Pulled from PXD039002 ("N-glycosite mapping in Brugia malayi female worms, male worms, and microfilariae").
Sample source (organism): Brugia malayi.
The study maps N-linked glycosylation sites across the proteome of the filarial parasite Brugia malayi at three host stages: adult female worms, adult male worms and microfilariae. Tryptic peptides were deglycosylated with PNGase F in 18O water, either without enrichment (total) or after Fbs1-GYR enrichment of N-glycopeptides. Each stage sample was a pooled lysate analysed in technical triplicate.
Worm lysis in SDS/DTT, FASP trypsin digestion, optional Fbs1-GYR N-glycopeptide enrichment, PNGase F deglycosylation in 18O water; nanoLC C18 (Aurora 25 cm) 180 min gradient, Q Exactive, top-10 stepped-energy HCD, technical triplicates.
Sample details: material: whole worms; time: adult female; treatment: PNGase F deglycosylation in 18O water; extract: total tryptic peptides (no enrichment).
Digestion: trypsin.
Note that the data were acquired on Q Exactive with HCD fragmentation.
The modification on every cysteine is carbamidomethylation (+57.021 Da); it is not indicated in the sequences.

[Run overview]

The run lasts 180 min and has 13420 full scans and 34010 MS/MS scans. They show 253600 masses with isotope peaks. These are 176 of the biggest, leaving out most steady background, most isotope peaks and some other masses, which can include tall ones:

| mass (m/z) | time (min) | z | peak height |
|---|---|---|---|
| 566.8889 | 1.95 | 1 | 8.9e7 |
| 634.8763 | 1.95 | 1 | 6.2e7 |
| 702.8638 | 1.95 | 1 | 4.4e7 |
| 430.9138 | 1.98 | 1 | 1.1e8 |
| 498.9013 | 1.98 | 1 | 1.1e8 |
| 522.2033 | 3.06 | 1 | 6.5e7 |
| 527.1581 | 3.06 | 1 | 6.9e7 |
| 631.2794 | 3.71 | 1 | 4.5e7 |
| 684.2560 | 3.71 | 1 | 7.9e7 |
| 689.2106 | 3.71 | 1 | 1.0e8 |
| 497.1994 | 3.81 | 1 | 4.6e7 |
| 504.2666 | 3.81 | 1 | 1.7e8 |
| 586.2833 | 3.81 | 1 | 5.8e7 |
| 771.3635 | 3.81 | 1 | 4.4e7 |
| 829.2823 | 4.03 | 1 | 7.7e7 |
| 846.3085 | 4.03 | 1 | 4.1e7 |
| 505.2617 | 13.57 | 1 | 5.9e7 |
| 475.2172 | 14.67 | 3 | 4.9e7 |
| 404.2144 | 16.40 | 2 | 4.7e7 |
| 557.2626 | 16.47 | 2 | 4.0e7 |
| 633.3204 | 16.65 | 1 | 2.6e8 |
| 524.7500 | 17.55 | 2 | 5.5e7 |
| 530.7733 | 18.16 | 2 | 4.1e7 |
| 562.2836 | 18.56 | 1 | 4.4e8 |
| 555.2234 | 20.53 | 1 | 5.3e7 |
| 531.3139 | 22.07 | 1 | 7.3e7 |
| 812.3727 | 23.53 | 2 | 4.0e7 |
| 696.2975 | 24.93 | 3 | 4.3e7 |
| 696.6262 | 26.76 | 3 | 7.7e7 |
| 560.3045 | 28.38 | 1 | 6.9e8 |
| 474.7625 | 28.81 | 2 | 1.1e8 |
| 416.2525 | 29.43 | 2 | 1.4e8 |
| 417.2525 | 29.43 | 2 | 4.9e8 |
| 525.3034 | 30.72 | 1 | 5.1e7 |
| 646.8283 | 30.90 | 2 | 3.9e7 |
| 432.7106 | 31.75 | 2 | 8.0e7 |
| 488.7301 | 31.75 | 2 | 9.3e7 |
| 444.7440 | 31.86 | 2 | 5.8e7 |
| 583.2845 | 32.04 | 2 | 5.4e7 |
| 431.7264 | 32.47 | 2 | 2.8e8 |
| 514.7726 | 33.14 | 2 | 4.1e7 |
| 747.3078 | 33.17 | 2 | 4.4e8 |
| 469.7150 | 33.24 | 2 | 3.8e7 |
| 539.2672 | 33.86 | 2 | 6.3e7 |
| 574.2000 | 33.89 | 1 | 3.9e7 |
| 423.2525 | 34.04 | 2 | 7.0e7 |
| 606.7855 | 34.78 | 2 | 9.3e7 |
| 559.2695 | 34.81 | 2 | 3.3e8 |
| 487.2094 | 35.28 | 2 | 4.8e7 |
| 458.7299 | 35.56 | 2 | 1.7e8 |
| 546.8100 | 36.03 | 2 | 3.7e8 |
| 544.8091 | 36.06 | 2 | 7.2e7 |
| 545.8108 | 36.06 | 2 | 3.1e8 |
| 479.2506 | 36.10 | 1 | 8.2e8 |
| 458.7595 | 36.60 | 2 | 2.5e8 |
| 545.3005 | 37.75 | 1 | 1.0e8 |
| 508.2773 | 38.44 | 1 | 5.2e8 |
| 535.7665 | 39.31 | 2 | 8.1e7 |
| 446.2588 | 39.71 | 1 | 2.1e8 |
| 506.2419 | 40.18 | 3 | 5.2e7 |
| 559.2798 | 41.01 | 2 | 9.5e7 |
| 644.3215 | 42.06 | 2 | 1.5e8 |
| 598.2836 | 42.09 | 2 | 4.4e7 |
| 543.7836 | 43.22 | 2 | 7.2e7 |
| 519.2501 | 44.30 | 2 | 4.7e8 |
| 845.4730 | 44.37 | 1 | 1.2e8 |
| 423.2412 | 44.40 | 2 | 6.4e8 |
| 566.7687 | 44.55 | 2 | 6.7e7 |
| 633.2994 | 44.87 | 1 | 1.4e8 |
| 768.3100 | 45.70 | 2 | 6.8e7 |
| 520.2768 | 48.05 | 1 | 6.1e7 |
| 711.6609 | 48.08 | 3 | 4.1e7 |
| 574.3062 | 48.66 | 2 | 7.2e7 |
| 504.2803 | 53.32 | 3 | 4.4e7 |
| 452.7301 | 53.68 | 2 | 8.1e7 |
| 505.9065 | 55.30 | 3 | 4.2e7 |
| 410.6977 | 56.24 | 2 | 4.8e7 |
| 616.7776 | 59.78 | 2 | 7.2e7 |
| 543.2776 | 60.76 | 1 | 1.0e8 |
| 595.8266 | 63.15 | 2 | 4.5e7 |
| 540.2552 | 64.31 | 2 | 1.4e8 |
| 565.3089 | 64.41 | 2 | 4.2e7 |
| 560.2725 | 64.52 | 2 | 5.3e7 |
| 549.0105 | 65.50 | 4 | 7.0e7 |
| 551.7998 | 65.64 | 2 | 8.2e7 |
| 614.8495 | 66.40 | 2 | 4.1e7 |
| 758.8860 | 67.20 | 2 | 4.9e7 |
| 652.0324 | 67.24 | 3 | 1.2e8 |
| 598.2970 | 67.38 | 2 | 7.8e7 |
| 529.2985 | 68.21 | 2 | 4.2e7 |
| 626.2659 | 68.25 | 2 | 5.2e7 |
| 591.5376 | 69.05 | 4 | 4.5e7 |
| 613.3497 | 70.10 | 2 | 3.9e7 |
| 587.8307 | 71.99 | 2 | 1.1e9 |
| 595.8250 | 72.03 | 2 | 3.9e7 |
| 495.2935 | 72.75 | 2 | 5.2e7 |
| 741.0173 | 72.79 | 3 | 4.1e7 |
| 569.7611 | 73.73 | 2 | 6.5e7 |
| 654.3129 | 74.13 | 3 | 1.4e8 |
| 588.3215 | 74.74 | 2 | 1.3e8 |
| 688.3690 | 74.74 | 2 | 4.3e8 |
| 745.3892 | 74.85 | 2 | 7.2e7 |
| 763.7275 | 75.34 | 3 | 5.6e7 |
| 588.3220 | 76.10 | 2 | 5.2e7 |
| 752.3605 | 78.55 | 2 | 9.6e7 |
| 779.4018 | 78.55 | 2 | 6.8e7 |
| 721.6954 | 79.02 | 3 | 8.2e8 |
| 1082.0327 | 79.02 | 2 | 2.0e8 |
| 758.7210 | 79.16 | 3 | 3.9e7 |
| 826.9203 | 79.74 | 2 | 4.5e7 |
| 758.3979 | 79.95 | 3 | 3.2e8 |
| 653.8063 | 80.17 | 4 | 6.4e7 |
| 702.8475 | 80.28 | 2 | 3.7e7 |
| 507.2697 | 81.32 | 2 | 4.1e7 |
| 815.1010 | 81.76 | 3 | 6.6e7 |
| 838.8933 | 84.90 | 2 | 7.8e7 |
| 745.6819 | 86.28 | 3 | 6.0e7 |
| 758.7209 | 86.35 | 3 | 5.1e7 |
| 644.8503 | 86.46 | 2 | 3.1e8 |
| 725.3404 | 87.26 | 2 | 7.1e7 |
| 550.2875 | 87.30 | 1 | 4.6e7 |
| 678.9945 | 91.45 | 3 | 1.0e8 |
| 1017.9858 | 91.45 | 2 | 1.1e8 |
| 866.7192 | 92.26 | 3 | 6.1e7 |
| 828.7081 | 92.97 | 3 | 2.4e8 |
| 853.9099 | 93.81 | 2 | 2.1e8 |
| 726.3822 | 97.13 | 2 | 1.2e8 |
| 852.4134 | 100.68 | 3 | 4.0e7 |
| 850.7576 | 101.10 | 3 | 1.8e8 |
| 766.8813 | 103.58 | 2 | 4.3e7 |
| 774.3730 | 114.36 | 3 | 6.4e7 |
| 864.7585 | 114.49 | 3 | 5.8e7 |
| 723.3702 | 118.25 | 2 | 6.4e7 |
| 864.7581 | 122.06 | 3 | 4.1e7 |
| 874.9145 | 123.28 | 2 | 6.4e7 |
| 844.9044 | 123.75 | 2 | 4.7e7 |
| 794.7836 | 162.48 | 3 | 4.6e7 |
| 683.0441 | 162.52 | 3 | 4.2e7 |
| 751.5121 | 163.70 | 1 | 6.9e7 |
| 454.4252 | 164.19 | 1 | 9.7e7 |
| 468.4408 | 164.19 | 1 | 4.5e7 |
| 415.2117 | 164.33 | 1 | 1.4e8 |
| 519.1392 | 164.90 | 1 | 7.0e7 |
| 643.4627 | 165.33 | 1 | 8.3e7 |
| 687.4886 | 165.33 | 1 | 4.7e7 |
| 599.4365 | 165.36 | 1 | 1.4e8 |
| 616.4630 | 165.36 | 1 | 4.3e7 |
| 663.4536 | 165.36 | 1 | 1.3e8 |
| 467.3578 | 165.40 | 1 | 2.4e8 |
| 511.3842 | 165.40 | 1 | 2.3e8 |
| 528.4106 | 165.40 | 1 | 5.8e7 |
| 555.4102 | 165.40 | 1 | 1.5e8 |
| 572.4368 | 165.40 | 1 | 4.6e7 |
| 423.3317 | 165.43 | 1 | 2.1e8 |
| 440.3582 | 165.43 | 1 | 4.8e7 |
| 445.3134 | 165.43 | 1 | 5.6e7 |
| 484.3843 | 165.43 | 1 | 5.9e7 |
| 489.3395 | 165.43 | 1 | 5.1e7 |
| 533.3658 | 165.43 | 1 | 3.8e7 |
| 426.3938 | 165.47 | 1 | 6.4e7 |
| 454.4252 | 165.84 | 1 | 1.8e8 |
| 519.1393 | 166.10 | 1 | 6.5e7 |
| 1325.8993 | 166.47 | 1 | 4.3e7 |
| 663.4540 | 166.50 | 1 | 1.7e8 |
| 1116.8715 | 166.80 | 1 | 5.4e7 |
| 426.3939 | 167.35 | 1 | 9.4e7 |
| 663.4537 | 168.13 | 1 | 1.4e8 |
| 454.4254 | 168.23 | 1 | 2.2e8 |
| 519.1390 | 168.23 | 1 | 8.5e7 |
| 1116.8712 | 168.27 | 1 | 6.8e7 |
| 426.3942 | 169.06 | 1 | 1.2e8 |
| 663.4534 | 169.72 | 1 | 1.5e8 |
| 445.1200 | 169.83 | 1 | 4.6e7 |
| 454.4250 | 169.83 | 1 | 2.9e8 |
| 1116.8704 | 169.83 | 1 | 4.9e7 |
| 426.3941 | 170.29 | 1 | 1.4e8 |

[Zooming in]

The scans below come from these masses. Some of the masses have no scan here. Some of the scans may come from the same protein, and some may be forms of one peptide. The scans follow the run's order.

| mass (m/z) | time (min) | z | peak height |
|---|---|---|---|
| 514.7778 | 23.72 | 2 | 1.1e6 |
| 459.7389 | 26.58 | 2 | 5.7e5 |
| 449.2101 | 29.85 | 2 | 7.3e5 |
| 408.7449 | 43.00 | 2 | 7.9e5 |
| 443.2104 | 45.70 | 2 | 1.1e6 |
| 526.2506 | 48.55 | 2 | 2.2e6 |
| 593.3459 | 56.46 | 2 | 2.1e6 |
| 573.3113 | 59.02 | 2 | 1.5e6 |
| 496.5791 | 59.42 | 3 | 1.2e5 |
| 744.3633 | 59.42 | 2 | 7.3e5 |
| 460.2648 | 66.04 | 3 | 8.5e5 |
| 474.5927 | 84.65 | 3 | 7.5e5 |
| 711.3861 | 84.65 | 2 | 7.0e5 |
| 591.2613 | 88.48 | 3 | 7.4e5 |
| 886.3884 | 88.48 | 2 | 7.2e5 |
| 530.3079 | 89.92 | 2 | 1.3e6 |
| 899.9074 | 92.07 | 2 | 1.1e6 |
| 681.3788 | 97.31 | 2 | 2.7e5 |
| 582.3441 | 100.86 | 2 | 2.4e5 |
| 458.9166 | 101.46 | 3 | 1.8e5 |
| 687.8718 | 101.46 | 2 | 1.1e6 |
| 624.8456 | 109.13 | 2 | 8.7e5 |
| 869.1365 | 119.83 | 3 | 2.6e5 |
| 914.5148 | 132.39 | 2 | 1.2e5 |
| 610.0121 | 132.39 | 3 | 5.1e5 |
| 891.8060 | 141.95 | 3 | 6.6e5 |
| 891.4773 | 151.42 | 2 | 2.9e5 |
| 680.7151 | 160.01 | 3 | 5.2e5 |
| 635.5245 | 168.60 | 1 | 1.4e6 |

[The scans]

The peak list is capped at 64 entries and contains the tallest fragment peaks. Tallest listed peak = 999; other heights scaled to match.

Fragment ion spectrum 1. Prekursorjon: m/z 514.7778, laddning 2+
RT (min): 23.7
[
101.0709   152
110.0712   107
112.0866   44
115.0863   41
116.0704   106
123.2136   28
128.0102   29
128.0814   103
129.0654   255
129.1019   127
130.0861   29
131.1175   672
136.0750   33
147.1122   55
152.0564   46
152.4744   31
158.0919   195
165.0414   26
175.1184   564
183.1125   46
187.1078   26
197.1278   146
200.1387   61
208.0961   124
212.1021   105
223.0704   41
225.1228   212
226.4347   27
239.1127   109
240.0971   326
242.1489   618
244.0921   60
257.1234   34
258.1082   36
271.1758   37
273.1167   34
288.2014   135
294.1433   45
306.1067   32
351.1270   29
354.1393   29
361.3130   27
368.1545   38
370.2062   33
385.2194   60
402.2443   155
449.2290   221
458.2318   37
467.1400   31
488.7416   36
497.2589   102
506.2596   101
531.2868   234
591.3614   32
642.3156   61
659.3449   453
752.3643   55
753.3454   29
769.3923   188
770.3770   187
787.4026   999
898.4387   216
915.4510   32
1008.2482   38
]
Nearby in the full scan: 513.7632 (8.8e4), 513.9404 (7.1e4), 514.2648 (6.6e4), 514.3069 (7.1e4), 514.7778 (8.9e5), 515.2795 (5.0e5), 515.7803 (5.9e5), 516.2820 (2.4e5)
Candidates, best first:
1. LQQQENLR | 99%
Ion assignments: y1 +R at 175.1184; y2 +L at 288.2014; y3 +N at 402.2443; y4 +E at 531.2868; y5 +Q at 659.3449; y6 +Q at 787.4026; y7++ +Q at 458.2318; b2 +LQ at 242.1489; b3 +Q at 370.2062; y1-NH3 at 158.0919; y2-NH3 at 271.1758; y3-NH3 at 385.2194; y5-NH3 at 642.3156; y6-H2O at 769.3923; y6-NH3 at 770.3770; y7-NH3 at 898.4387; y7-H2O++ at 449.2290; b2-NH3 at 225.1228; parent-NH3++ at 506.2596; int. QE-H2O at 240.0971; int. EN at 244.0921; int. QQ at 257.1234; int. QE at 258.1082; imm. Q at 101.0709; imm. R-NH3 at 112.0866

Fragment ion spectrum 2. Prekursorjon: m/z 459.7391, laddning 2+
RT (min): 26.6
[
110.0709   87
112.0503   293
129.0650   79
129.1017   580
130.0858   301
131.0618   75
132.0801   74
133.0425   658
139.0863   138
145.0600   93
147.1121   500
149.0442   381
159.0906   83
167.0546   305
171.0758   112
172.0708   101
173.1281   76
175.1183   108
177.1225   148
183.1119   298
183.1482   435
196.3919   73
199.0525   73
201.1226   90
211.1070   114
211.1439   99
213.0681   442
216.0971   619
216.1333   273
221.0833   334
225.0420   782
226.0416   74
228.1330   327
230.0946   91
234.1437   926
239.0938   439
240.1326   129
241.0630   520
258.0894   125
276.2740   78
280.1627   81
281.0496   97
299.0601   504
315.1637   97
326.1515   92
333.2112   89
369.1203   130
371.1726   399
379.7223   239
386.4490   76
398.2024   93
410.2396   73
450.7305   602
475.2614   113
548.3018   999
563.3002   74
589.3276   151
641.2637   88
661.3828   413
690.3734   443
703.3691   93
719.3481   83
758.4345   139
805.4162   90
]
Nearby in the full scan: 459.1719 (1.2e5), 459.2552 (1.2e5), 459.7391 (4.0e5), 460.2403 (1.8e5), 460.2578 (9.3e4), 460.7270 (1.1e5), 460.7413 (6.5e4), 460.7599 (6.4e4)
Candidates, best first:
1. CPISGAVSK | 99%
Ion assignments: y1 +K at 147.1121; y2 +S at 234.1437; y3 +V at 333.2112; y6 +SGA at 548.3018; y7 +I at 661.3828; y8 +P at 758.4345; y8++ at 379.7223; b2 +CP at 258.0894; b3 +I at 371.1726; y1-H2O at 129.1017; y1-NH3 at 130.0858; y2-H2O at 216.1333; a1 at 133.0425; a2 at 230.0946; parent-H2O++ at 450.7305; int. SGA at 216.0971; int. GAV at 228.1330; int. SGAV at 315.1637

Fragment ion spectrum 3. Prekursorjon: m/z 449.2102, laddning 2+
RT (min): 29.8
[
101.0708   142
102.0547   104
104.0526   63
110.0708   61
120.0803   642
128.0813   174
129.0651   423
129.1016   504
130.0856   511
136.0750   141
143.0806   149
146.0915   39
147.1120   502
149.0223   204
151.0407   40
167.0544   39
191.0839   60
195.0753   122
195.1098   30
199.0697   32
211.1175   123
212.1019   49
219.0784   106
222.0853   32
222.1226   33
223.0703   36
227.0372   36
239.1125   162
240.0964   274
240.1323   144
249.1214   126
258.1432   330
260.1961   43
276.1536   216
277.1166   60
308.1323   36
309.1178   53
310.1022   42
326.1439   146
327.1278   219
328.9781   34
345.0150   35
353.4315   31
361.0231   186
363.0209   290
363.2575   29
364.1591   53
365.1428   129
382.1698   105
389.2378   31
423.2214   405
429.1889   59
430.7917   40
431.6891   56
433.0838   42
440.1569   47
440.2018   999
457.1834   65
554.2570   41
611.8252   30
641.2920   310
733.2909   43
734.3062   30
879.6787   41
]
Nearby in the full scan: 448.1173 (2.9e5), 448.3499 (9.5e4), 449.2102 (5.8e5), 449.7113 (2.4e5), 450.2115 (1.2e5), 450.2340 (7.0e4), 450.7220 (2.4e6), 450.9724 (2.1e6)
Candidates, best first:
1. QQSMFEK | 99%
Ion assignments: y1 +K at 147.1120; y2 +E at 276.1536; y3 +F at 423.2214; y4 +M at 554.2570; y5 +S at 641.2920; y1-H2O at 129.1016; y1-NH3 at 130.0856; y2-H2O at 258.1432; b2-H2O at 239.1125; b2-NH3 at 240.0964; b3-H2O at 326.1439; b3-NH3 at 327.1278; b4-H2O at 457.1834; b6-H2O at 733.2909; a1 at 101.0708; parent-H2O++ at 440.2018; int. SM-CO at 191.0839; int. SM at 219.0784; int. FE-CO at 249.1214; int. FE at 277.1166; imm. E at 102.0547; imm. M at 104.0526; imm. F at 120.0803

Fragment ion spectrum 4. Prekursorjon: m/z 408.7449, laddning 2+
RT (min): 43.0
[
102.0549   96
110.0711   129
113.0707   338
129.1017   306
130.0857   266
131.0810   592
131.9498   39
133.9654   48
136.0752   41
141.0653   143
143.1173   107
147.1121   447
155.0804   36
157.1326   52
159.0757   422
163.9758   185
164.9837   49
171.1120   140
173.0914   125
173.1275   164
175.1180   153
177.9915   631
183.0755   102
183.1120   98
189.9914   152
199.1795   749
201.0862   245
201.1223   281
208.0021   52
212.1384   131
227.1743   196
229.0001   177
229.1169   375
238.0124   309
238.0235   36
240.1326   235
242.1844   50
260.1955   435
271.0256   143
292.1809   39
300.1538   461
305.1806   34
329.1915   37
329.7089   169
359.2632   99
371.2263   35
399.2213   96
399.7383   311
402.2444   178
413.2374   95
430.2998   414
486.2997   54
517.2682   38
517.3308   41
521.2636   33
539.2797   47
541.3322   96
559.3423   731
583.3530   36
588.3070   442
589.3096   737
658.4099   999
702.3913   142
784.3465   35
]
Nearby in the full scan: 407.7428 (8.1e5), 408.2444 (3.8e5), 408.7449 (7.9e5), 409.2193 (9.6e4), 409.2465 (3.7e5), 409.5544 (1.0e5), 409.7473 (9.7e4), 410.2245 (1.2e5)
Candidates, best first:
1. GTVEAVLK | 95%
Ion assignments: y1 +K at 147.1121; y2 +L at 260.1955; y3 +V at 359.2632; y4 +A at 430.2998; y5 +E at 559.3423; y6 +V at 658.4099; y6++ at 329.7089; b2 +GT at 159.0757; y1-H2O at 129.1017; y1-NH3 at 130.0857; y2-H2O at 242.1844; y5-H2O at 541.3322; y7-H2O++ at 371.2263; b2-H2O at 141.0653; b3-H2O at 240.1326; b6-H2O at 539.2797; a2 at 131.0810; parent-H2O++ at 399.7383; int. VEA at 300.1538; int. VEAV at 399.2213; int. EAVL at 413.2374; imm. E at 102.0549

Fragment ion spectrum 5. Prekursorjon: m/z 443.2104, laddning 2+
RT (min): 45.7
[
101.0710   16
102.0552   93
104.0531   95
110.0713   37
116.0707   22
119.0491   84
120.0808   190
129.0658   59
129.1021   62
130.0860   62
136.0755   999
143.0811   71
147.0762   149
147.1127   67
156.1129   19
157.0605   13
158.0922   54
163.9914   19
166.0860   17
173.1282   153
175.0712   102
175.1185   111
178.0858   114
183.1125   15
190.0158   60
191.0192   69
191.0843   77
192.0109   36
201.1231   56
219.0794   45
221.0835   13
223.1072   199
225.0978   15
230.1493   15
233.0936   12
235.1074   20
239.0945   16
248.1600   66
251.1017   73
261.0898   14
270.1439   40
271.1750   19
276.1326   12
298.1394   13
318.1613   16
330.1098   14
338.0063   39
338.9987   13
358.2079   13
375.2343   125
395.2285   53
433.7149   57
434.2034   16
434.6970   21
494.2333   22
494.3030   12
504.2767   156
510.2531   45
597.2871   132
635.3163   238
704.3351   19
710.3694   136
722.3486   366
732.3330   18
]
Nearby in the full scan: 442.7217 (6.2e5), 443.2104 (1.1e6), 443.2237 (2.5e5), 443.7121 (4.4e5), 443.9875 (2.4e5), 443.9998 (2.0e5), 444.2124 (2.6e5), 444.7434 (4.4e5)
Candidates, best first:
1. YSMESLR | 85%
2. another sequence or form | 15%
Ion assignments: y1 +R at 175.1185; y3 +SL at 375.2343; y4 +E at 504.2767; y5 +M at 635.3163; y5++ at 318.1613; y6 +S at 722.3486; b2 +YS at 251.1017; y1-NH3 at 158.0922; y2-NH3 at 271.1750; y3-NH3 at 358.2079; y6-H2O at 704.3351; b2-H2O at 233.0936; a2 at 223.1072; parent-H2O++ at 434.2034; parent-NH3++ at 434.6970; int. SL-CO at 173.1282; int. SL-H2O at 183.1125; int. SM-CO at 191.0843; int. SL at 201.1231; int. SM at 219.0794; int. ME at 261.0898; imm. E at 102.0552; imm. M at 104.0531; imm. Y at 136.0755

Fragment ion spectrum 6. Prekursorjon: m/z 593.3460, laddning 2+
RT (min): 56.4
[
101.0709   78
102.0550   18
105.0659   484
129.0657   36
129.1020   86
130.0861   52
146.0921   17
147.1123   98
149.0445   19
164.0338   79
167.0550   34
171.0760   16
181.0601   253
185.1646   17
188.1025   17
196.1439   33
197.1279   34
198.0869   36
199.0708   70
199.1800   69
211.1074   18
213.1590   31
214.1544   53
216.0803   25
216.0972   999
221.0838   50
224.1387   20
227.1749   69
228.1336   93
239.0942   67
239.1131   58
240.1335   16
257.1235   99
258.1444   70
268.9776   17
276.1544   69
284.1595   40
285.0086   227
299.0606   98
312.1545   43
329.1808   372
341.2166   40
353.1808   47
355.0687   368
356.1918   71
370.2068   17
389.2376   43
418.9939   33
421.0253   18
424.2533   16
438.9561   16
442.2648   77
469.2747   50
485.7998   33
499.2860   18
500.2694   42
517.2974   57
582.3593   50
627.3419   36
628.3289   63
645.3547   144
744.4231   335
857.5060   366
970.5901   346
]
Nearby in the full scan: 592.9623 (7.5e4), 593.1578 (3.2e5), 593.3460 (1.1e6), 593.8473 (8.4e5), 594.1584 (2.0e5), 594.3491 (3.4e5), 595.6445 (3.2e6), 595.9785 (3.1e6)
Candidates, best first:
1. SQLLVQQIEK | 99%
Ion assignments: y1 +K at 147.1123; y2 +E at 276.1544; y3 +I at 389.2376; y4 +Q at 517.2974; y5 +Q at 645.3547; y6 +V at 744.4231; y7 +L at 857.5060; y8 +L at 970.5901; y8++ at 485.7998; b2 +SQ at 216.0972; b3 +L at 329.1808; b4 +L at 442.2648; y1-H2O at 129.1020; y1-NH3 at 130.0861; y2-H2O at 258.1444; y4-H2O at 499.2860; y4-NH3 at 500.2694; y5-H2O at 627.3419; y5-NH3 at 628.3289; b2-H2O at 198.0869; b2-NH3 at 199.0708; b3-NH3 at 312.1545; b4-H2O at 424.2533; a2 at 188.1025; int. LV-CO at 185.1646; int. LL-CO at 199.1800; int. LV at 213.1590; int. LL at 227.1749; int. VQ at 228.1336; int. QQ at 257.1235; int. LVQ at 341.2166; int. VQQ at 356.1918; int. QQI at 370.2068; int. LVQQ at 469.2747; imm. Q at 101.0709; imm. E at 102.0550

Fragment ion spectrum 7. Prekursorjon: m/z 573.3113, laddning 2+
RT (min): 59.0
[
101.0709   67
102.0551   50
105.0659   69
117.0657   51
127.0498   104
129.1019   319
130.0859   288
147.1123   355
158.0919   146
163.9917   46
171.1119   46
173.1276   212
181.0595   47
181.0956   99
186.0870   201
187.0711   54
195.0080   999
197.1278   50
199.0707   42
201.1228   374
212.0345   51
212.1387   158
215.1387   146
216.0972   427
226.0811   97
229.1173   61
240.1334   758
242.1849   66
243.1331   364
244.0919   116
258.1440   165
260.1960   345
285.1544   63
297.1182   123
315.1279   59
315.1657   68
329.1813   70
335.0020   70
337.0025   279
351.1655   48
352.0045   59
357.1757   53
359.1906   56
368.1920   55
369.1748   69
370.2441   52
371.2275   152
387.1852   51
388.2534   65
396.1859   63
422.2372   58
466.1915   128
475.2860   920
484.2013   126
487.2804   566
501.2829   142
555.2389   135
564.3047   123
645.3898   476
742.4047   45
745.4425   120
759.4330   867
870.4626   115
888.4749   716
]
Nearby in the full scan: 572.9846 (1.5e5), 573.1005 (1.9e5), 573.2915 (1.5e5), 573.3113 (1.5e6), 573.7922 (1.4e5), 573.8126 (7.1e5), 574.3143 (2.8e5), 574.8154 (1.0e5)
Candidates, best first:
1. GSLENAVSQLK | 99%
Ion assignments: y1 +K at 147.1123; y2 +L at 260.1960; y3 +Q at 388.2534; y4 +S at 475.2860; y6 +AV at 645.3898; y7 +N at 759.4330; y8 +E at 888.4749; y9++ +L at 501.2829; b3 +GSL at 258.1440; b4 +E at 387.1852; y1-H2O at 129.1019; y1-NH3 at 130.0859; y2-H2O at 242.1849; y3-H2O at 370.2441; y3-NH3 at 371.2275; y7-NH3 at 742.4047; y8-H2O at 870.4626; b2-H2O at 127.0498; b3-H2O at 240.1334; b4-H2O at 369.1748; b5-NH3 at 484.2013; b6-NH3 at 555.2389; a2 at 117.0657; a4 at 359.1906; parent-H2O++ at 564.3047; int. NA-CO at 158.0919; int. AV at 171.1119; int. SL-CO at 173.1276; int. NA at 186.0870; int. SL at 201.1228; int. LE-CO at 215.1387; int. SQ at 216.0972; int. EN-H2O at 226.0811; int. LE at 243.1331; int. EN at 244.0919; int. NAV at 285.1544; int. ENA-H2O at 297.1182; int. ENA at 315.1279; int. VSQ at 315.1657; int. SQL at 329.1813; int. LEN at 357.1757; imm. Q at 101.0709; imm. E at 102.0551

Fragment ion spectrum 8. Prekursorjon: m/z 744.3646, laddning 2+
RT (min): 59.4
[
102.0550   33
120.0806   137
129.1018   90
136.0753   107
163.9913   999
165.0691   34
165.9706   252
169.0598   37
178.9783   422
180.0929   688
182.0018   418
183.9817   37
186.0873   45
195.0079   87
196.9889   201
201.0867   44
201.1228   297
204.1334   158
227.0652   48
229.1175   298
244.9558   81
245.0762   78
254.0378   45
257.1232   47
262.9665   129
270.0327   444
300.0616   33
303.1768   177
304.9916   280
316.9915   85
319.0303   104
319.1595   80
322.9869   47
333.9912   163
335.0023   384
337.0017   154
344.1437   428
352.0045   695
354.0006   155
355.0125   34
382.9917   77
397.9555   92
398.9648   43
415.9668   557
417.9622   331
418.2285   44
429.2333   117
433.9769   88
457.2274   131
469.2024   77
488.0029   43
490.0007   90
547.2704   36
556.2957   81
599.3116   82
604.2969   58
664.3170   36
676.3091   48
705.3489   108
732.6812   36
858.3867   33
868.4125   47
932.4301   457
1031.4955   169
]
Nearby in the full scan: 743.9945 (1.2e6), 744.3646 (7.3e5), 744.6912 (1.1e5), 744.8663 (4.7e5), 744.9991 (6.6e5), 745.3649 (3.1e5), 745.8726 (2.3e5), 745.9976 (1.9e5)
Candidates, best first:
1. VEDLVGQAEEVDGK | 99%
Ion assignments: y2 +GK at 204.1334; y3 +D at 319.1595; y4 +V at 418.2285; y5 +E at 547.2704; y6 +E at 676.3091; y9 +GQA at 932.4301; y10 +V at 1031.4955; b2 +VE at 229.1175; b3 +D at 344.1437; b4 +L at 457.2274; b5 +V at 556.2957; y1-H2O at 129.1018; y8-NH3 at 858.3867; a2 at 201.1228; a4 at 429.2333; int. GQA at 257.1232; imm. E at 102.0550

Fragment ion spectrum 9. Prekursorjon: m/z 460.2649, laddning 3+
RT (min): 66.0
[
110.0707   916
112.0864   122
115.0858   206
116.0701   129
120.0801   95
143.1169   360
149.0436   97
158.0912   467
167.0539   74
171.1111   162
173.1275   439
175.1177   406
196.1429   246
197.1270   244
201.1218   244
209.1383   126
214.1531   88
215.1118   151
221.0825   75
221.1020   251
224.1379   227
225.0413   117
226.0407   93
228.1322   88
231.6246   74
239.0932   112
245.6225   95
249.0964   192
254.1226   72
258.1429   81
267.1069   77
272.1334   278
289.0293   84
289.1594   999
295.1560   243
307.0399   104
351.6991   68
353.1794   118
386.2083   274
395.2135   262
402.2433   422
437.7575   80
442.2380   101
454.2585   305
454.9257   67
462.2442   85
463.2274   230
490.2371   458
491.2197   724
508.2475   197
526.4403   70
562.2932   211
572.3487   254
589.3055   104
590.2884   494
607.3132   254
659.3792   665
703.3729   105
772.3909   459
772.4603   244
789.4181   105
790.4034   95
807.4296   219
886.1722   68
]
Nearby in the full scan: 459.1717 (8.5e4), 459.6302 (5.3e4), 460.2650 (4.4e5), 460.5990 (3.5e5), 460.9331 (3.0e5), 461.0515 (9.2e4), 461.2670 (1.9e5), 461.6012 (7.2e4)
Candidates, best first:
1. QLEHVLSIGLGGR | 99%
Ion assignments: y1 +R at 175.1177; y3 +GG at 289.1594; y4 +L at 402.2433; y6 +IG at 572.3487; y7 +S at 659.3792; y8 +L at 772.4603; b4 at 508.2475; b5 +V at 607.3132; b7 +LS at 807.4296; y1-NH3 at 158.0912; y2-NH3 at 215.1118; y3-NH3 at 272.1334; y5-NH3 at 442.2380; b2-H2O at 224.1379; b3-H2O at 353.1794; b4-H2O at 490.2371; b4-NH3 at 491.2197; b4-H2O++ at 245.6225; b5-H2O at 589.3055; b5-NH3 at 590.2884; b5-H2O++ at 295.1560; b6-NH3 at 703.3729; b6-H2O++ at 351.6991; b7-H2O at 789.4181; b7-NH3 at 790.4034; b7-H2O++ at 395.2135; a2 at 214.1531; parent-H2O+++ at 454.2585; int. IG-CO at 143.1169; int. IG at 171.1111; int. LS-CO at 173.1275; int. LS at 201.1218; int. GLG at 228.1322; int. EH-H2O at 249.0964; int. SIG at 258.1429; int. EH at 267.1069; imm. H at 110.0707; imm. R-NH3 at 112.0864

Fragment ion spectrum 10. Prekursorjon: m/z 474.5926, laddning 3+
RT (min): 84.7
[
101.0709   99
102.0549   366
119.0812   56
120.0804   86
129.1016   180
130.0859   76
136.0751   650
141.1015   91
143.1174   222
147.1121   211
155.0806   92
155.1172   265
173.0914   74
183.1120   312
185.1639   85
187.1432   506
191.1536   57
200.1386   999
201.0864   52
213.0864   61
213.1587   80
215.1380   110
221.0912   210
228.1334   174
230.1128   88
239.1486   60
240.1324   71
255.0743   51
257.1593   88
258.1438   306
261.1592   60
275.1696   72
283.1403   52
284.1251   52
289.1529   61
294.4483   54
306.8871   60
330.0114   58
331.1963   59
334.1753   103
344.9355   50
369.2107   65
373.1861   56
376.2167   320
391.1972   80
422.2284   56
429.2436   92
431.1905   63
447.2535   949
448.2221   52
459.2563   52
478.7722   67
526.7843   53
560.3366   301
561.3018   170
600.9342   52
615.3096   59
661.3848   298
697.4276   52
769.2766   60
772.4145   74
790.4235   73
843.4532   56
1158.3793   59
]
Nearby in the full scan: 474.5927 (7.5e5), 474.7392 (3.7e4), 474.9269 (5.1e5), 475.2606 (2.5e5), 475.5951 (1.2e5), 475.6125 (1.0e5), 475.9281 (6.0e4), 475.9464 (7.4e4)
Candidates, best first:
1. NLYGLAETIATQK | 99%
Ion assignments: y1 +K at 147.1121; y2 +Q at 275.1696; y3 +T at 376.2167; y4 +A at 447.2535; y5 +I at 560.3366; y6 +T at 661.3848; y6++ at 331.1963; y7 +E at 790.4235; b2 +NL at 228.1334; b3 +Y at 391.1972; b5 +GL at 561.3018; y1-H2O at 129.1016; y1-NH3 at 130.0859; y2-H2O at 257.1593; y2-NH3 at 258.1438; y4-H2O at 429.2436; y7-H2O at 772.4145; y8-H2O at 843.4532; y8-H2O++ at 422.2284; y9-H2O++ at 478.7722; b3-H2O at 373.1861; b4-NH3 at 431.1905; b6-NH3 at 615.3096; a2 at 200.1386; int. AT-H2O at 155.0806; int. AT at 173.0914; int. TI-CO at 187.1432; int. AE at 201.0864; int. TI at 215.1380; int. YG at 221.0912; int. TQ at 230.1128; int. LYG at 334.1753; imm. Q at 101.0709; imm. E at 102.0549; imm. Y at 136.0751

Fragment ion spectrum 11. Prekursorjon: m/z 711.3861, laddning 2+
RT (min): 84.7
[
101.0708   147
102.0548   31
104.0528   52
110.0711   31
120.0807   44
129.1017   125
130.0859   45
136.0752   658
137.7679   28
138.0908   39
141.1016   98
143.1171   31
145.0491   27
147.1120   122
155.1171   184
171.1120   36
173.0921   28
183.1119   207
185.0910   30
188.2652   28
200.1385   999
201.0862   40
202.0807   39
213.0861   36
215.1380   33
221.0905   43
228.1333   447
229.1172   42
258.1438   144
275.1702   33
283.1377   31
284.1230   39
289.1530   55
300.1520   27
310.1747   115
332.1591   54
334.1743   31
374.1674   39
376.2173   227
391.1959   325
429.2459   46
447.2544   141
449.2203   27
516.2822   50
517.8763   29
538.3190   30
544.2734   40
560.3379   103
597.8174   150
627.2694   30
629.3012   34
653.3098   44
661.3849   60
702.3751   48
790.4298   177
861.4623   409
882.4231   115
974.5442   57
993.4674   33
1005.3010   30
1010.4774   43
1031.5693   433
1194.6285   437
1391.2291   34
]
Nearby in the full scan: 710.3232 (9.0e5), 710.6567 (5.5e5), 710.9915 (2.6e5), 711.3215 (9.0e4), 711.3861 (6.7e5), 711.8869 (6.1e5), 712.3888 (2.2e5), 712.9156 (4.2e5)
The same neutral mass as scan 10, at another charge and at about the same time. Shared peaks include that scan's b3, y1, y2, y3, y4, y5, y6 and y7.
Candidates, best first:
1. NLYGLAETIATQK | 99%
Ion assignments: y1 +K at 147.1120; y2 +Q at 275.1702; y3 +T at 376.2173; y4 +A at 447.2544; y5 +I at 560.3379; y6 +T at 661.3849; y7 +E at 790.4298; y8 +A at 861.4623; y9 +L at 974.5442; y10 +G at 1031.5693; y11 +Y at 1194.6285; y11++ at 597.8174; b2 +NL at 228.1333; b3 +Y at 391.1959; y1-H2O at 129.1017; y1-NH3 at 130.0859; y2-NH3 at 258.1438; y4-H2O at 429.2459; b3-NH3 at 374.1674; b5-NH3 at 544.2734; a2 at 200.1385; parent-H2O++ at 702.3751; int. GL-CO at 143.1171; int. GL at 171.1120; int. AT at 173.0921; int. AE at 201.0862; int. TI at 215.1380; int. YG at 221.0905; int. LYG at 334.1743; imm. Q at 101.0708; imm. E at 102.0548; imm. Y at 136.0752

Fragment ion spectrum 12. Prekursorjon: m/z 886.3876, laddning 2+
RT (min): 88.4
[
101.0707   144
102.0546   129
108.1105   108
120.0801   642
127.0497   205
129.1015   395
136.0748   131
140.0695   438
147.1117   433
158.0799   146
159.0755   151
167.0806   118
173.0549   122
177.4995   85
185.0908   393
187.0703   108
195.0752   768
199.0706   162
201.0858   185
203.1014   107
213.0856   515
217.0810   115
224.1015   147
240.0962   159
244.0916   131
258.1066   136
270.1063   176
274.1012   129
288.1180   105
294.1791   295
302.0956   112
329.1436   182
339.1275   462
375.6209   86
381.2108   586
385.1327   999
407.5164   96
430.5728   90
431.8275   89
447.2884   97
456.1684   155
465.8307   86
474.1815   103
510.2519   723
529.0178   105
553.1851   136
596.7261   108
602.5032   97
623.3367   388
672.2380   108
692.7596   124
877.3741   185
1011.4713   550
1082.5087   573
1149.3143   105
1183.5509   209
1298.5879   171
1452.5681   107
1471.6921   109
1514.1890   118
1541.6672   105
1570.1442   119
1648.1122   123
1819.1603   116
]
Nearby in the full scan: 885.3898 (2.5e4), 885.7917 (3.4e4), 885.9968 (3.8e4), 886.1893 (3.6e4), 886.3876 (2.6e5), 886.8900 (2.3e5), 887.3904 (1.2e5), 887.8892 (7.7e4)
Candidates, best first:
1. ETGDADTAEQMIESFK | 99%
Ion assignments: y1 +K at 147.1117; y2 +F at 294.1791; y3 +S at 381.2108; y4 +E at 510.2519; y5 +I at 623.3367; y8 +EQM at 1011.4713; y9 +A at 1082.5087; y10 +T at 1183.5509; y11 +D at 1298.5879; y14 +GDA at 1541.6672; b3 +ETG at 288.1180; b5 +DA at 474.1815; y1-H2O at 129.1015; b2-H2O at 213.0856; b3-H2O at 270.1063; b4-H2O at 385.1327; b5-H2O at 456.1684; b7-H2O at 672.2380; a1 at 102.0546; a2 at 203.1014; parent-H2O++ at 877.3741; int. TG at 159.0755; int. GD at 173.0549; int. DA at 187.0703; int. DT-H2O at 199.0706; int. AE at 201.0858; int. DT at 217.0810; int. EQ-H2O at 240.0962; int. GDA at 244.0916; int. EQ at 258.1066; int. TGD at 274.1012; int. DAD at 302.0956; int. AEQ at 329.1436; imm. Q at 101.0707; imm. F at 120.0801

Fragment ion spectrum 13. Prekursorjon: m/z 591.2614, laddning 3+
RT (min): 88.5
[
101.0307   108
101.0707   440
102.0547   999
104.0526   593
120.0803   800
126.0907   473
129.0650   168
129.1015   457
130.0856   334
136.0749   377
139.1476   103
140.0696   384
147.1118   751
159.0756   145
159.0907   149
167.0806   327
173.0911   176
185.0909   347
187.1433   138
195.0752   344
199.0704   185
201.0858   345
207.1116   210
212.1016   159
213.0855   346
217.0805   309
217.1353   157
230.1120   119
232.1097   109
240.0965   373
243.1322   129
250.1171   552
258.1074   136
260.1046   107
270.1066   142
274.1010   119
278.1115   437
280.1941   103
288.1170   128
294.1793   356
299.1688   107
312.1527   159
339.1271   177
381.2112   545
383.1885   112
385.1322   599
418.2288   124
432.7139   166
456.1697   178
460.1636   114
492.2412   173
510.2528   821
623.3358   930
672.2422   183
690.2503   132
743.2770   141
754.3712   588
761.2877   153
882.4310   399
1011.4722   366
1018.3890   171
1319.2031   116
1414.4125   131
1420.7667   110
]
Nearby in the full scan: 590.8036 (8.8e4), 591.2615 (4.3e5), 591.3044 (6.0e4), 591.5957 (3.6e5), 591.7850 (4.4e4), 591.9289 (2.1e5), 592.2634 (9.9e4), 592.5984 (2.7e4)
The same neutral mass as scan 12, at another charge and at about the same time. Recurring here: scan 12's b3, y1, y2, y3, y4, y5 and y8.
Candidates, best first:
1. ETGDADTAEQMIESFK | 99%
Ion assignments: y1 +K at 147.1118; y2 +F at 294.1793; y3 +S at 381.2112; y4 +E at 510.2528; y5 +I at 623.3358; y6 +M at 754.3712; y7 +Q at 882.4310; y8 +E at 1011.4722; b3 +ETG at 288.1170; b7 at 690.2503; b8 +A at 761.2877; b10 +EQ at 1018.3890; y1-H2O at 129.1015; y1-NH3 at 130.0856; y4-H2O at 492.2412; y7-H2O++ at 432.7139; b2-H2O at 213.0855; b3-H2O at 270.1066; b4-H2O at 385.1322; b5-H2O at 456.1697; b7-H2O at 672.2422; b8-H2O at 743.2770; a1 at 102.0547; int. TG at 159.0756; int. TA at 173.0911; int. DT-H2O at 199.0704; int. AE at 201.0858; int. DT at 217.0805; int. EQ-CO at 230.1120; int. QM-CO at 232.1097; int. EQ-H2O at 240.0965; int. IE at 243.1322; int. EQ at 258.1074; int. QM at 260.1046; int. TGD at 274.1010; imm. Q at 101.0707; imm. M at 104.0526; imm. F at 120.0803

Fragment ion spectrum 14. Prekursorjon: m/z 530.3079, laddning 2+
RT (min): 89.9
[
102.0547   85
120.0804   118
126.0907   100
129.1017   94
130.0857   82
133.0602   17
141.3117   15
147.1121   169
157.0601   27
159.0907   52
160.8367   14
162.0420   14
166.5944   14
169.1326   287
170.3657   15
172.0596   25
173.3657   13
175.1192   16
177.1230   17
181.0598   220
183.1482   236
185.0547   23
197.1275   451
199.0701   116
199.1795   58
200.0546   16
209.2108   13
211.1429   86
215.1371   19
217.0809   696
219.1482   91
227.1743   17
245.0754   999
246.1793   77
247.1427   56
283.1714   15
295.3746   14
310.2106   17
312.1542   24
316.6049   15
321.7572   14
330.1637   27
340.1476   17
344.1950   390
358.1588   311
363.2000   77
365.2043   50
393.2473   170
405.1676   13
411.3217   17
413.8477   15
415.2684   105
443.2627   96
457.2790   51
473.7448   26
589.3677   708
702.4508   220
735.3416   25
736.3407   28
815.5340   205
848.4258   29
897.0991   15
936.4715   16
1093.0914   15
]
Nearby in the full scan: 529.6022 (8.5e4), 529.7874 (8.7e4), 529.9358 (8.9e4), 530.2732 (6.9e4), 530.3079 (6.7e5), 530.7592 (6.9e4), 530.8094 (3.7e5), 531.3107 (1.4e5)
Candidates, best first:
1. DELIPVFVK | 99%
Ion assignments: y1 +K at 147.1121; y2 +V at 246.1793; y3 +F at 393.2473; y5 +PV at 589.3677; y6 +I at 702.4508; y7 +L at 815.5340; b2 +DE at 245.0754; b3 +L at 358.1588; y1-H2O at 129.1017; y1-NH3 at 130.0857; b3-H2O at 340.1476; a2 at 217.0809; a3 at 330.1637; int. PV-CO at 169.1326; int. IP-CO at 183.1482; int. PV at 197.1275; int. LI-CO at 199.1795; int. IP at 211.1429; int. VF-CO at 219.1482; int. LI at 227.1743; int. VF at 247.1427; int. IPV at 310.2106; int. PVF at 344.1950; int. PVFV at 443.2627; int. IPVF at 457.2790; imm. E at 102.0547; imm. F at 120.0804

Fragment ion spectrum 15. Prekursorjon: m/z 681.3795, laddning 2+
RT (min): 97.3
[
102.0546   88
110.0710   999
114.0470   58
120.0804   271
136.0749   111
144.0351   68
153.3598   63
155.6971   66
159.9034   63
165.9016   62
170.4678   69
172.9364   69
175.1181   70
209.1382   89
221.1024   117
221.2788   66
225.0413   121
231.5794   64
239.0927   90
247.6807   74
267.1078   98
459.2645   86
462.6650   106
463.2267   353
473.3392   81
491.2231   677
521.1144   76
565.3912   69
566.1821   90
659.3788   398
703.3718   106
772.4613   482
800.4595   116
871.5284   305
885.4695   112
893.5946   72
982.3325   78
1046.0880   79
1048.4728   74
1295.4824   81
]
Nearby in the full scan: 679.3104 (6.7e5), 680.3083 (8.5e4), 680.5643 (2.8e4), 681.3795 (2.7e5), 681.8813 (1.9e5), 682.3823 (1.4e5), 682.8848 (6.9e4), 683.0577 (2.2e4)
Compared with scan 9, this peptide measures about 17.03 Da lighter. Recurring here: scan 9's y1, y7 and y8. Shifted by that mass: that scan's b4 to 491.2231.
Candidates, best first:
1. [Gln->pyro-Glu]-QLEHVLSIGLGGR | 90%
Ion assignments: y1 +R at 175.1181; y5 at 459.2645; y7 +SI at 659.3788; y8 +L at 772.4613; y9 +V at 871.5284; b4 at 491.2231; b6 +VL at 703.3718; b8-H2O at 885.4695; a4 at 463.2267; int. EH at 267.1078; imm. E at 102.0546; imm. H at 110.0710

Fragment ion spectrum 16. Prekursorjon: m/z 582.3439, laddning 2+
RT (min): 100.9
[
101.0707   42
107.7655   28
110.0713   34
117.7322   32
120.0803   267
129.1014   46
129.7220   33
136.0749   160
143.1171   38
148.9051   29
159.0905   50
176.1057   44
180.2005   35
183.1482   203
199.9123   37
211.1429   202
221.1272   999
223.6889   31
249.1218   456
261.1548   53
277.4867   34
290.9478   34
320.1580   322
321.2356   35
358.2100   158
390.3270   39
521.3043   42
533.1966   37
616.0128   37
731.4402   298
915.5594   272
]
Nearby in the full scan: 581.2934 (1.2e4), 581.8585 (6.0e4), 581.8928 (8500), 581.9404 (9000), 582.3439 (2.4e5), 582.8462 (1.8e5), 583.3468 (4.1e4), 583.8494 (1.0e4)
Candidates, best first:
1. TFALPIFINK | 75%
2. another sequence or form | 25%
Ion assignments: y2 +NK at 261.1548; y4 +FI at 521.3043; y6 +PI at 731.4402; y8 +AL at 915.5594; b2 +TF at 249.1218; b3 +A at 320.1580; y1-H2O at 129.1014; a2 at 221.1272; int. LP-CO at 183.1482; int. LP at 211.1429; int. PIF at 358.2100; imm. F at 120.0803

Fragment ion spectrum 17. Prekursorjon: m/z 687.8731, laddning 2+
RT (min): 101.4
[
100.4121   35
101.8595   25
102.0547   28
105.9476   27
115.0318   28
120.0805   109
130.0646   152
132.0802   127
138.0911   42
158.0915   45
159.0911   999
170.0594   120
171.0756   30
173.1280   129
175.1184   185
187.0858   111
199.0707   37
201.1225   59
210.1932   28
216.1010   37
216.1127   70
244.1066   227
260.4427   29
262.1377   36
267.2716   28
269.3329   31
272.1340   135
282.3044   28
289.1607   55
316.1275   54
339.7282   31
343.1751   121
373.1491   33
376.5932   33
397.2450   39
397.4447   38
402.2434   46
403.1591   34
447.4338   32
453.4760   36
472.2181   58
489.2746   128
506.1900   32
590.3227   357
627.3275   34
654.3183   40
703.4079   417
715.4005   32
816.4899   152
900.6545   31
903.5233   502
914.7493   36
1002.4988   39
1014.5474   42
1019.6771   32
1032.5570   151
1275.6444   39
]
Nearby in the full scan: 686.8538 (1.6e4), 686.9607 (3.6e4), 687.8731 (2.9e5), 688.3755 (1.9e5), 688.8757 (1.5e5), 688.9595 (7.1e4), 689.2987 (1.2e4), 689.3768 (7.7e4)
Candidates, best first:
1. VGWESLLTSINR | 99%
Ion assignments: y1 +R at 175.1184; y2 +N at 289.1607; y3 +I at 402.2434; y4 +S at 489.2746; y5 +T at 590.3227; y6 +L at 703.4079; y7 +L at 816.4899; y8 +S at 903.5233; y9 +E at 1032.5570; b3 +VGW at 343.1751; b4 +E at 472.2181; y1-NH3 at 158.0915; y2-NH3 at 272.1340; y9-H2O at 1014.5474; b6-H2O at 654.3183; int. SL-CO at 173.1280; int. SL at 201.1225; int. GW-CO at 216.1127; int. GW at 244.1066; int. WE at 316.1275; int. GWE at 373.1491; int. WES at 403.1591; imm. E at 102.0547; imm. W at 159.0911

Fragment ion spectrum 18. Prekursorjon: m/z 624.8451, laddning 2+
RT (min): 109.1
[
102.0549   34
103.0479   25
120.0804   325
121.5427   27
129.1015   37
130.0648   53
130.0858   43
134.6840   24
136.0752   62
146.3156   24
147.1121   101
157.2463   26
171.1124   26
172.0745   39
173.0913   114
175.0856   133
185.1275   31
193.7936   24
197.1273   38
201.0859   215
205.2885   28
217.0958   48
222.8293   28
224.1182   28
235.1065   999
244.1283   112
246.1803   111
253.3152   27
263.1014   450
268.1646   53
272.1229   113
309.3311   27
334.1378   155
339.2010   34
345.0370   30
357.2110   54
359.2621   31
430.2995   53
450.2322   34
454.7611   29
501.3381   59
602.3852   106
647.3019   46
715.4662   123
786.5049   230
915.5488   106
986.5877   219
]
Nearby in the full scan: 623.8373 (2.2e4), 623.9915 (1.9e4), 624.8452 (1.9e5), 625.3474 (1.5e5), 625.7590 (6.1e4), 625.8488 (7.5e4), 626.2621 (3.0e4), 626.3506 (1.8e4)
Candidates, best first:
1. DFAEALTAALVK | 99%
Ion assignments: y1 +K at 147.1121; y2 +V at 246.1803; y3 +L at 359.2621; y4 +A at 430.2995; y5 +A at 501.3381; y6 +T at 602.3852; y7 +L at 715.4662; y8 +A at 786.5049; y9 +E at 915.5488; y10 +A at 986.5877; b2 +DF at 263.1014; b3 +A at 334.1378; b6 +EAL at 647.3019; y1-H2O at 129.1015; y1-NH3 at 130.0858; a2 at 235.1065; int. TA at 173.0913; int. AL at 185.1275; int. AE at 201.0859; int. TAA at 244.1283; int. AEA at 272.1229; int. ALTA at 357.2110; imm. E at 102.0549; imm. F at 120.0804

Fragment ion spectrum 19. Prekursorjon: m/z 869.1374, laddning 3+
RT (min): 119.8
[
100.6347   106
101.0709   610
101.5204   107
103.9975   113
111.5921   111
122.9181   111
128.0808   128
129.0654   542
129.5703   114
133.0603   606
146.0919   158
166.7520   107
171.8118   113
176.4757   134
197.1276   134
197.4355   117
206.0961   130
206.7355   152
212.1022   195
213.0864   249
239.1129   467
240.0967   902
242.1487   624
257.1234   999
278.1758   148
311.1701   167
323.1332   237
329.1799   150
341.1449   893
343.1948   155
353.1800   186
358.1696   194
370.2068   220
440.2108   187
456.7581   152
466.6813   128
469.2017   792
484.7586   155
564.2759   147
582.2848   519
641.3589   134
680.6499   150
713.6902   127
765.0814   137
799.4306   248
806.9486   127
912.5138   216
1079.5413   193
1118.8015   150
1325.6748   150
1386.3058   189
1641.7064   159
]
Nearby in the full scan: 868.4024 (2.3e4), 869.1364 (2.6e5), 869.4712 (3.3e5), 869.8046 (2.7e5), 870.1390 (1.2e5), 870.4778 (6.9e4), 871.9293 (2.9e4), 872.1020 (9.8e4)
Candidates, best first:
1. QQTVQTLLQQLPDQQILQQQLN | 60%
2. another sequence or form | 40%
Ion assignments: y1 +N at 133.0603; b2 +QQ at 257.1234; b3 +T at 358.1696; b7 at 799.4306; b8 +L at 912.5138; b2-H2O at 239.1129; b2-NH3 at 240.0967; b3-NH3 at 341.1449; b4-NH3 at 440.2108; a1 at 101.0709; int. QTV-H2O at 311.1701; int. QTV at 329.1799; int. QTL at 343.1948; int. LQQ at 370.2068; int. PDQQ at 469.2017; int. PDQQI at 582.2848

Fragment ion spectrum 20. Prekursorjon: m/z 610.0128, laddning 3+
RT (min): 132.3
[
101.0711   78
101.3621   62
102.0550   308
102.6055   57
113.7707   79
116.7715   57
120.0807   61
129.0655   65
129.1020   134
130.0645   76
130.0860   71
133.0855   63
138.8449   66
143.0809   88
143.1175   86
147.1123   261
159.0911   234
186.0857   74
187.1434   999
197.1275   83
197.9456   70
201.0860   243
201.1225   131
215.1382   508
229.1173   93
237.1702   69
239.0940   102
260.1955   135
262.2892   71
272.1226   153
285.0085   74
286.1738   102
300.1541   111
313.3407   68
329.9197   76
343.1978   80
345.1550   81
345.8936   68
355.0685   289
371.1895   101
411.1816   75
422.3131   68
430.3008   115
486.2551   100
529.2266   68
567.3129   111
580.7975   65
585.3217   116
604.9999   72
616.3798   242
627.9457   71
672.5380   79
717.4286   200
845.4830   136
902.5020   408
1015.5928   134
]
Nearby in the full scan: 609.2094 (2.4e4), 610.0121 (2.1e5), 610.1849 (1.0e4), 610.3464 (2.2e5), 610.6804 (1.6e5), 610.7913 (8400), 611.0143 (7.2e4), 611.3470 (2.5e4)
Candidates, best first:
1. TLAAEVVEIGQTWGILK | 99%
Ion assignments: y1 +K at 147.1123; y2 +L at 260.1955; y3++ +I at 187.1434; y4 +G at 430.3008; y5 +W at 616.3798; y6 +T at 717.4286; y7 +Q at 845.4830; y8 +G at 902.5020; y9 +I at 1015.5928; b2 +TL at 215.1382; b3 +A at 286.1738; b5 +AE at 486.2551; b6 +V at 585.3217; y1-H2O at 129.1020; y1-NH3 at 130.0860; b2-H2O at 197.1275; b6-H2O at 567.3129; int. AA at 143.0809; int. GQ at 186.0857; int. AE at 201.0860; int. EV-CO at 201.1225; int. EV at 229.1173; int. AAE at 272.1226; int. AEV at 300.1541; int. TWG at 345.1550; int. AAEV at 371.1895; imm. Q at 101.0711; imm. E at 102.0550; imm. W at 159.0911

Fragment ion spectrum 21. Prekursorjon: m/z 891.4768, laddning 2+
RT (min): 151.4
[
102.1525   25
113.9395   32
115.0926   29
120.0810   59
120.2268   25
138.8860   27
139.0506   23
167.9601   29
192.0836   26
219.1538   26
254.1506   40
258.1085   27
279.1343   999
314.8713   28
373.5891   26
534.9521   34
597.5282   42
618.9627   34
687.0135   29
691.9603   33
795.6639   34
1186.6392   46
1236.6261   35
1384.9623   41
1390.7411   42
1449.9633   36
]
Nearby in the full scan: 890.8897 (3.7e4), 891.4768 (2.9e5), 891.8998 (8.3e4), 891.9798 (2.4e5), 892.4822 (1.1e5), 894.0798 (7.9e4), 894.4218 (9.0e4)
Candidates, best first:
1. ASIIGIQEFNLFGIPY | 60%
2. another sequence or form | 40%
Ion assignments: y2 +PY at 279.1343; b11 at 1186.6392; b13 +FG at 1390.7411; b3-H2O at 254.1506; int. QE at 258.1085; imm. F at 120.0810

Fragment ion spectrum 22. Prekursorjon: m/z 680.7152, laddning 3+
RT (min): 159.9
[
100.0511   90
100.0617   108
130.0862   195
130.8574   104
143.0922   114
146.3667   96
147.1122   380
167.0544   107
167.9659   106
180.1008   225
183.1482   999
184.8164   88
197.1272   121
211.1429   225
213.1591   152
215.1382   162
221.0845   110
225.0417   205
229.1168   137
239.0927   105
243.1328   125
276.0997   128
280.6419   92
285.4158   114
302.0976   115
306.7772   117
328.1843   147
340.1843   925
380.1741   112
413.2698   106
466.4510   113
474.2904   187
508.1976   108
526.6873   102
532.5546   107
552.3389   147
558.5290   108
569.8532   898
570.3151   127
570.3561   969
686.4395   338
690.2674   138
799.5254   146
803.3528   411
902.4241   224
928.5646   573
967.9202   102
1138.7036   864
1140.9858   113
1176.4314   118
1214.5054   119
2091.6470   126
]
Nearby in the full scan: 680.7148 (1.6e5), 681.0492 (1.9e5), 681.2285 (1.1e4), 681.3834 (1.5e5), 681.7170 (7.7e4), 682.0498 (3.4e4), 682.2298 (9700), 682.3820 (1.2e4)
Candidates, best first: unidentified

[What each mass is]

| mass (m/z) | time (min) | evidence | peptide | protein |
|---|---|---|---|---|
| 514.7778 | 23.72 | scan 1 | LQQQENLR | Uncharacterized protein (A0A4E9FTP1) |
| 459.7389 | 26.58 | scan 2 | CPISGAVSK | bma-aagr-2 |
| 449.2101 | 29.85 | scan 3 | QQSMFEK | Uncharacterized protein (A0A4E9FTP1) |
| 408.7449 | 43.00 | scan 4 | GTVEAVLK | bma-ostd-1 |
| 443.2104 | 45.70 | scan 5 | YSMESLR | Bma-atn-1 |
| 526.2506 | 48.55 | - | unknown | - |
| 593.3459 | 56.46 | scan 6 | SQLLVQQIEK | Uncharacterized protein (A0A4E9FTP1) |
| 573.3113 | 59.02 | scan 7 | GSLENAVSQLK | Bma-atn-1 |
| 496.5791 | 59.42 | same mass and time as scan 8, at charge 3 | VEDLVGQAEEVDGK | bma-ostd-1 |
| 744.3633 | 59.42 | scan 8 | VEDLVGQAEEVDGK | bma-ostd-1 |
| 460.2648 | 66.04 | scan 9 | QLEHVLSIGLGGR | Bma-atn-1 |
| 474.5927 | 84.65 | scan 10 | NLYGLAETIATQK | bma-aagr-2 |
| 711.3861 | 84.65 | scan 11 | NLYGLAETIATQK | bma-aagr-2 |
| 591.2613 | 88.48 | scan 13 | ETGDADTAEQMIESFK | Bma-atn-1 |
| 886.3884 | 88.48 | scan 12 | ETGDADTAEQMIESFK | Bma-atn-1 |
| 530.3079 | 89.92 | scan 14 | DELIPVFVK | bma-aagr-2 |
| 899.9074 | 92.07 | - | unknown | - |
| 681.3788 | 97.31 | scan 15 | [Gln->pyro-Glu]-QLEHVLSIGLGGR | Bma-atn-1 |
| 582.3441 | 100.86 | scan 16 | TFALPIFINK (uncertain) | bma-apa-2, if the peptide is right |
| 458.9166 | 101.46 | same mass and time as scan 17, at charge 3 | VGWESLLTSINR | Bma-atn-1 |
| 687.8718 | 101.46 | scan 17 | VGWESLLTSINR | Bma-atn-1 |
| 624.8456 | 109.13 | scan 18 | DFAEALTAALVK | bma-ostd-1 |
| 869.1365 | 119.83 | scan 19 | QQTVQTLLQQLPDQQILQQQLN (uncertain) | Uncharacterized protein (A0A4E9FTP1), if the peptide is right |
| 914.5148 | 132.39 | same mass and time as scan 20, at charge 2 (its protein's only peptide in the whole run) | TLAAEVVEIGQTWGILK | Bm9292 (A0A0H5S4C2) (rests on one peptide) |
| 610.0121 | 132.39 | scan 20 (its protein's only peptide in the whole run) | TLAAEVVEIGQTWGILK | Bm9292 (A0A0H5S4C2) (rests on one peptide) |
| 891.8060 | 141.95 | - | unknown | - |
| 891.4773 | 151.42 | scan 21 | ASIIGIQEFNLFGIPY (uncertain) | bma-aagr-2, if the peptide is right |
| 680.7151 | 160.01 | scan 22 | unknown | - |
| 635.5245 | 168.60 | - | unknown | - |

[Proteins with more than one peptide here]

- Scans 1, 3 and 6: 3 peptides of Uncharacterized protein (Bm17727, A0A4E9FTP1). These scans cover residues 66-75, 113-120 and 377-383 of its 394 residues. Scan 19 may belong here too.
- Scans 2, 10, 11 and 14: 3 peptides of alpha-glucosidase (bma-aagr-2, A0A0H5SBG3). These scans cover residues 500-508, 552-564 and 774-782 of its 940 residues. Scan 21 may belong here too.
- Scans 4, 8 and 18: 3 peptides of Dolichyl-diphosphooligosaccharide--protein glycosyltransferase subunit 2 (bma-ostd-1, A0A0H5SK22). These scans cover residues 112-119, 146-157 and 186-199 of its 642 residues.
- Scans 5, 7, 9, 12, 13, 15 and 17: 5 peptides of Alpha-actinin, sarcomeric (Bma-atn-1, A0A4E9FQY1). These scans cover residues 678-701, 737-755 and 847-862 of its 917 residues.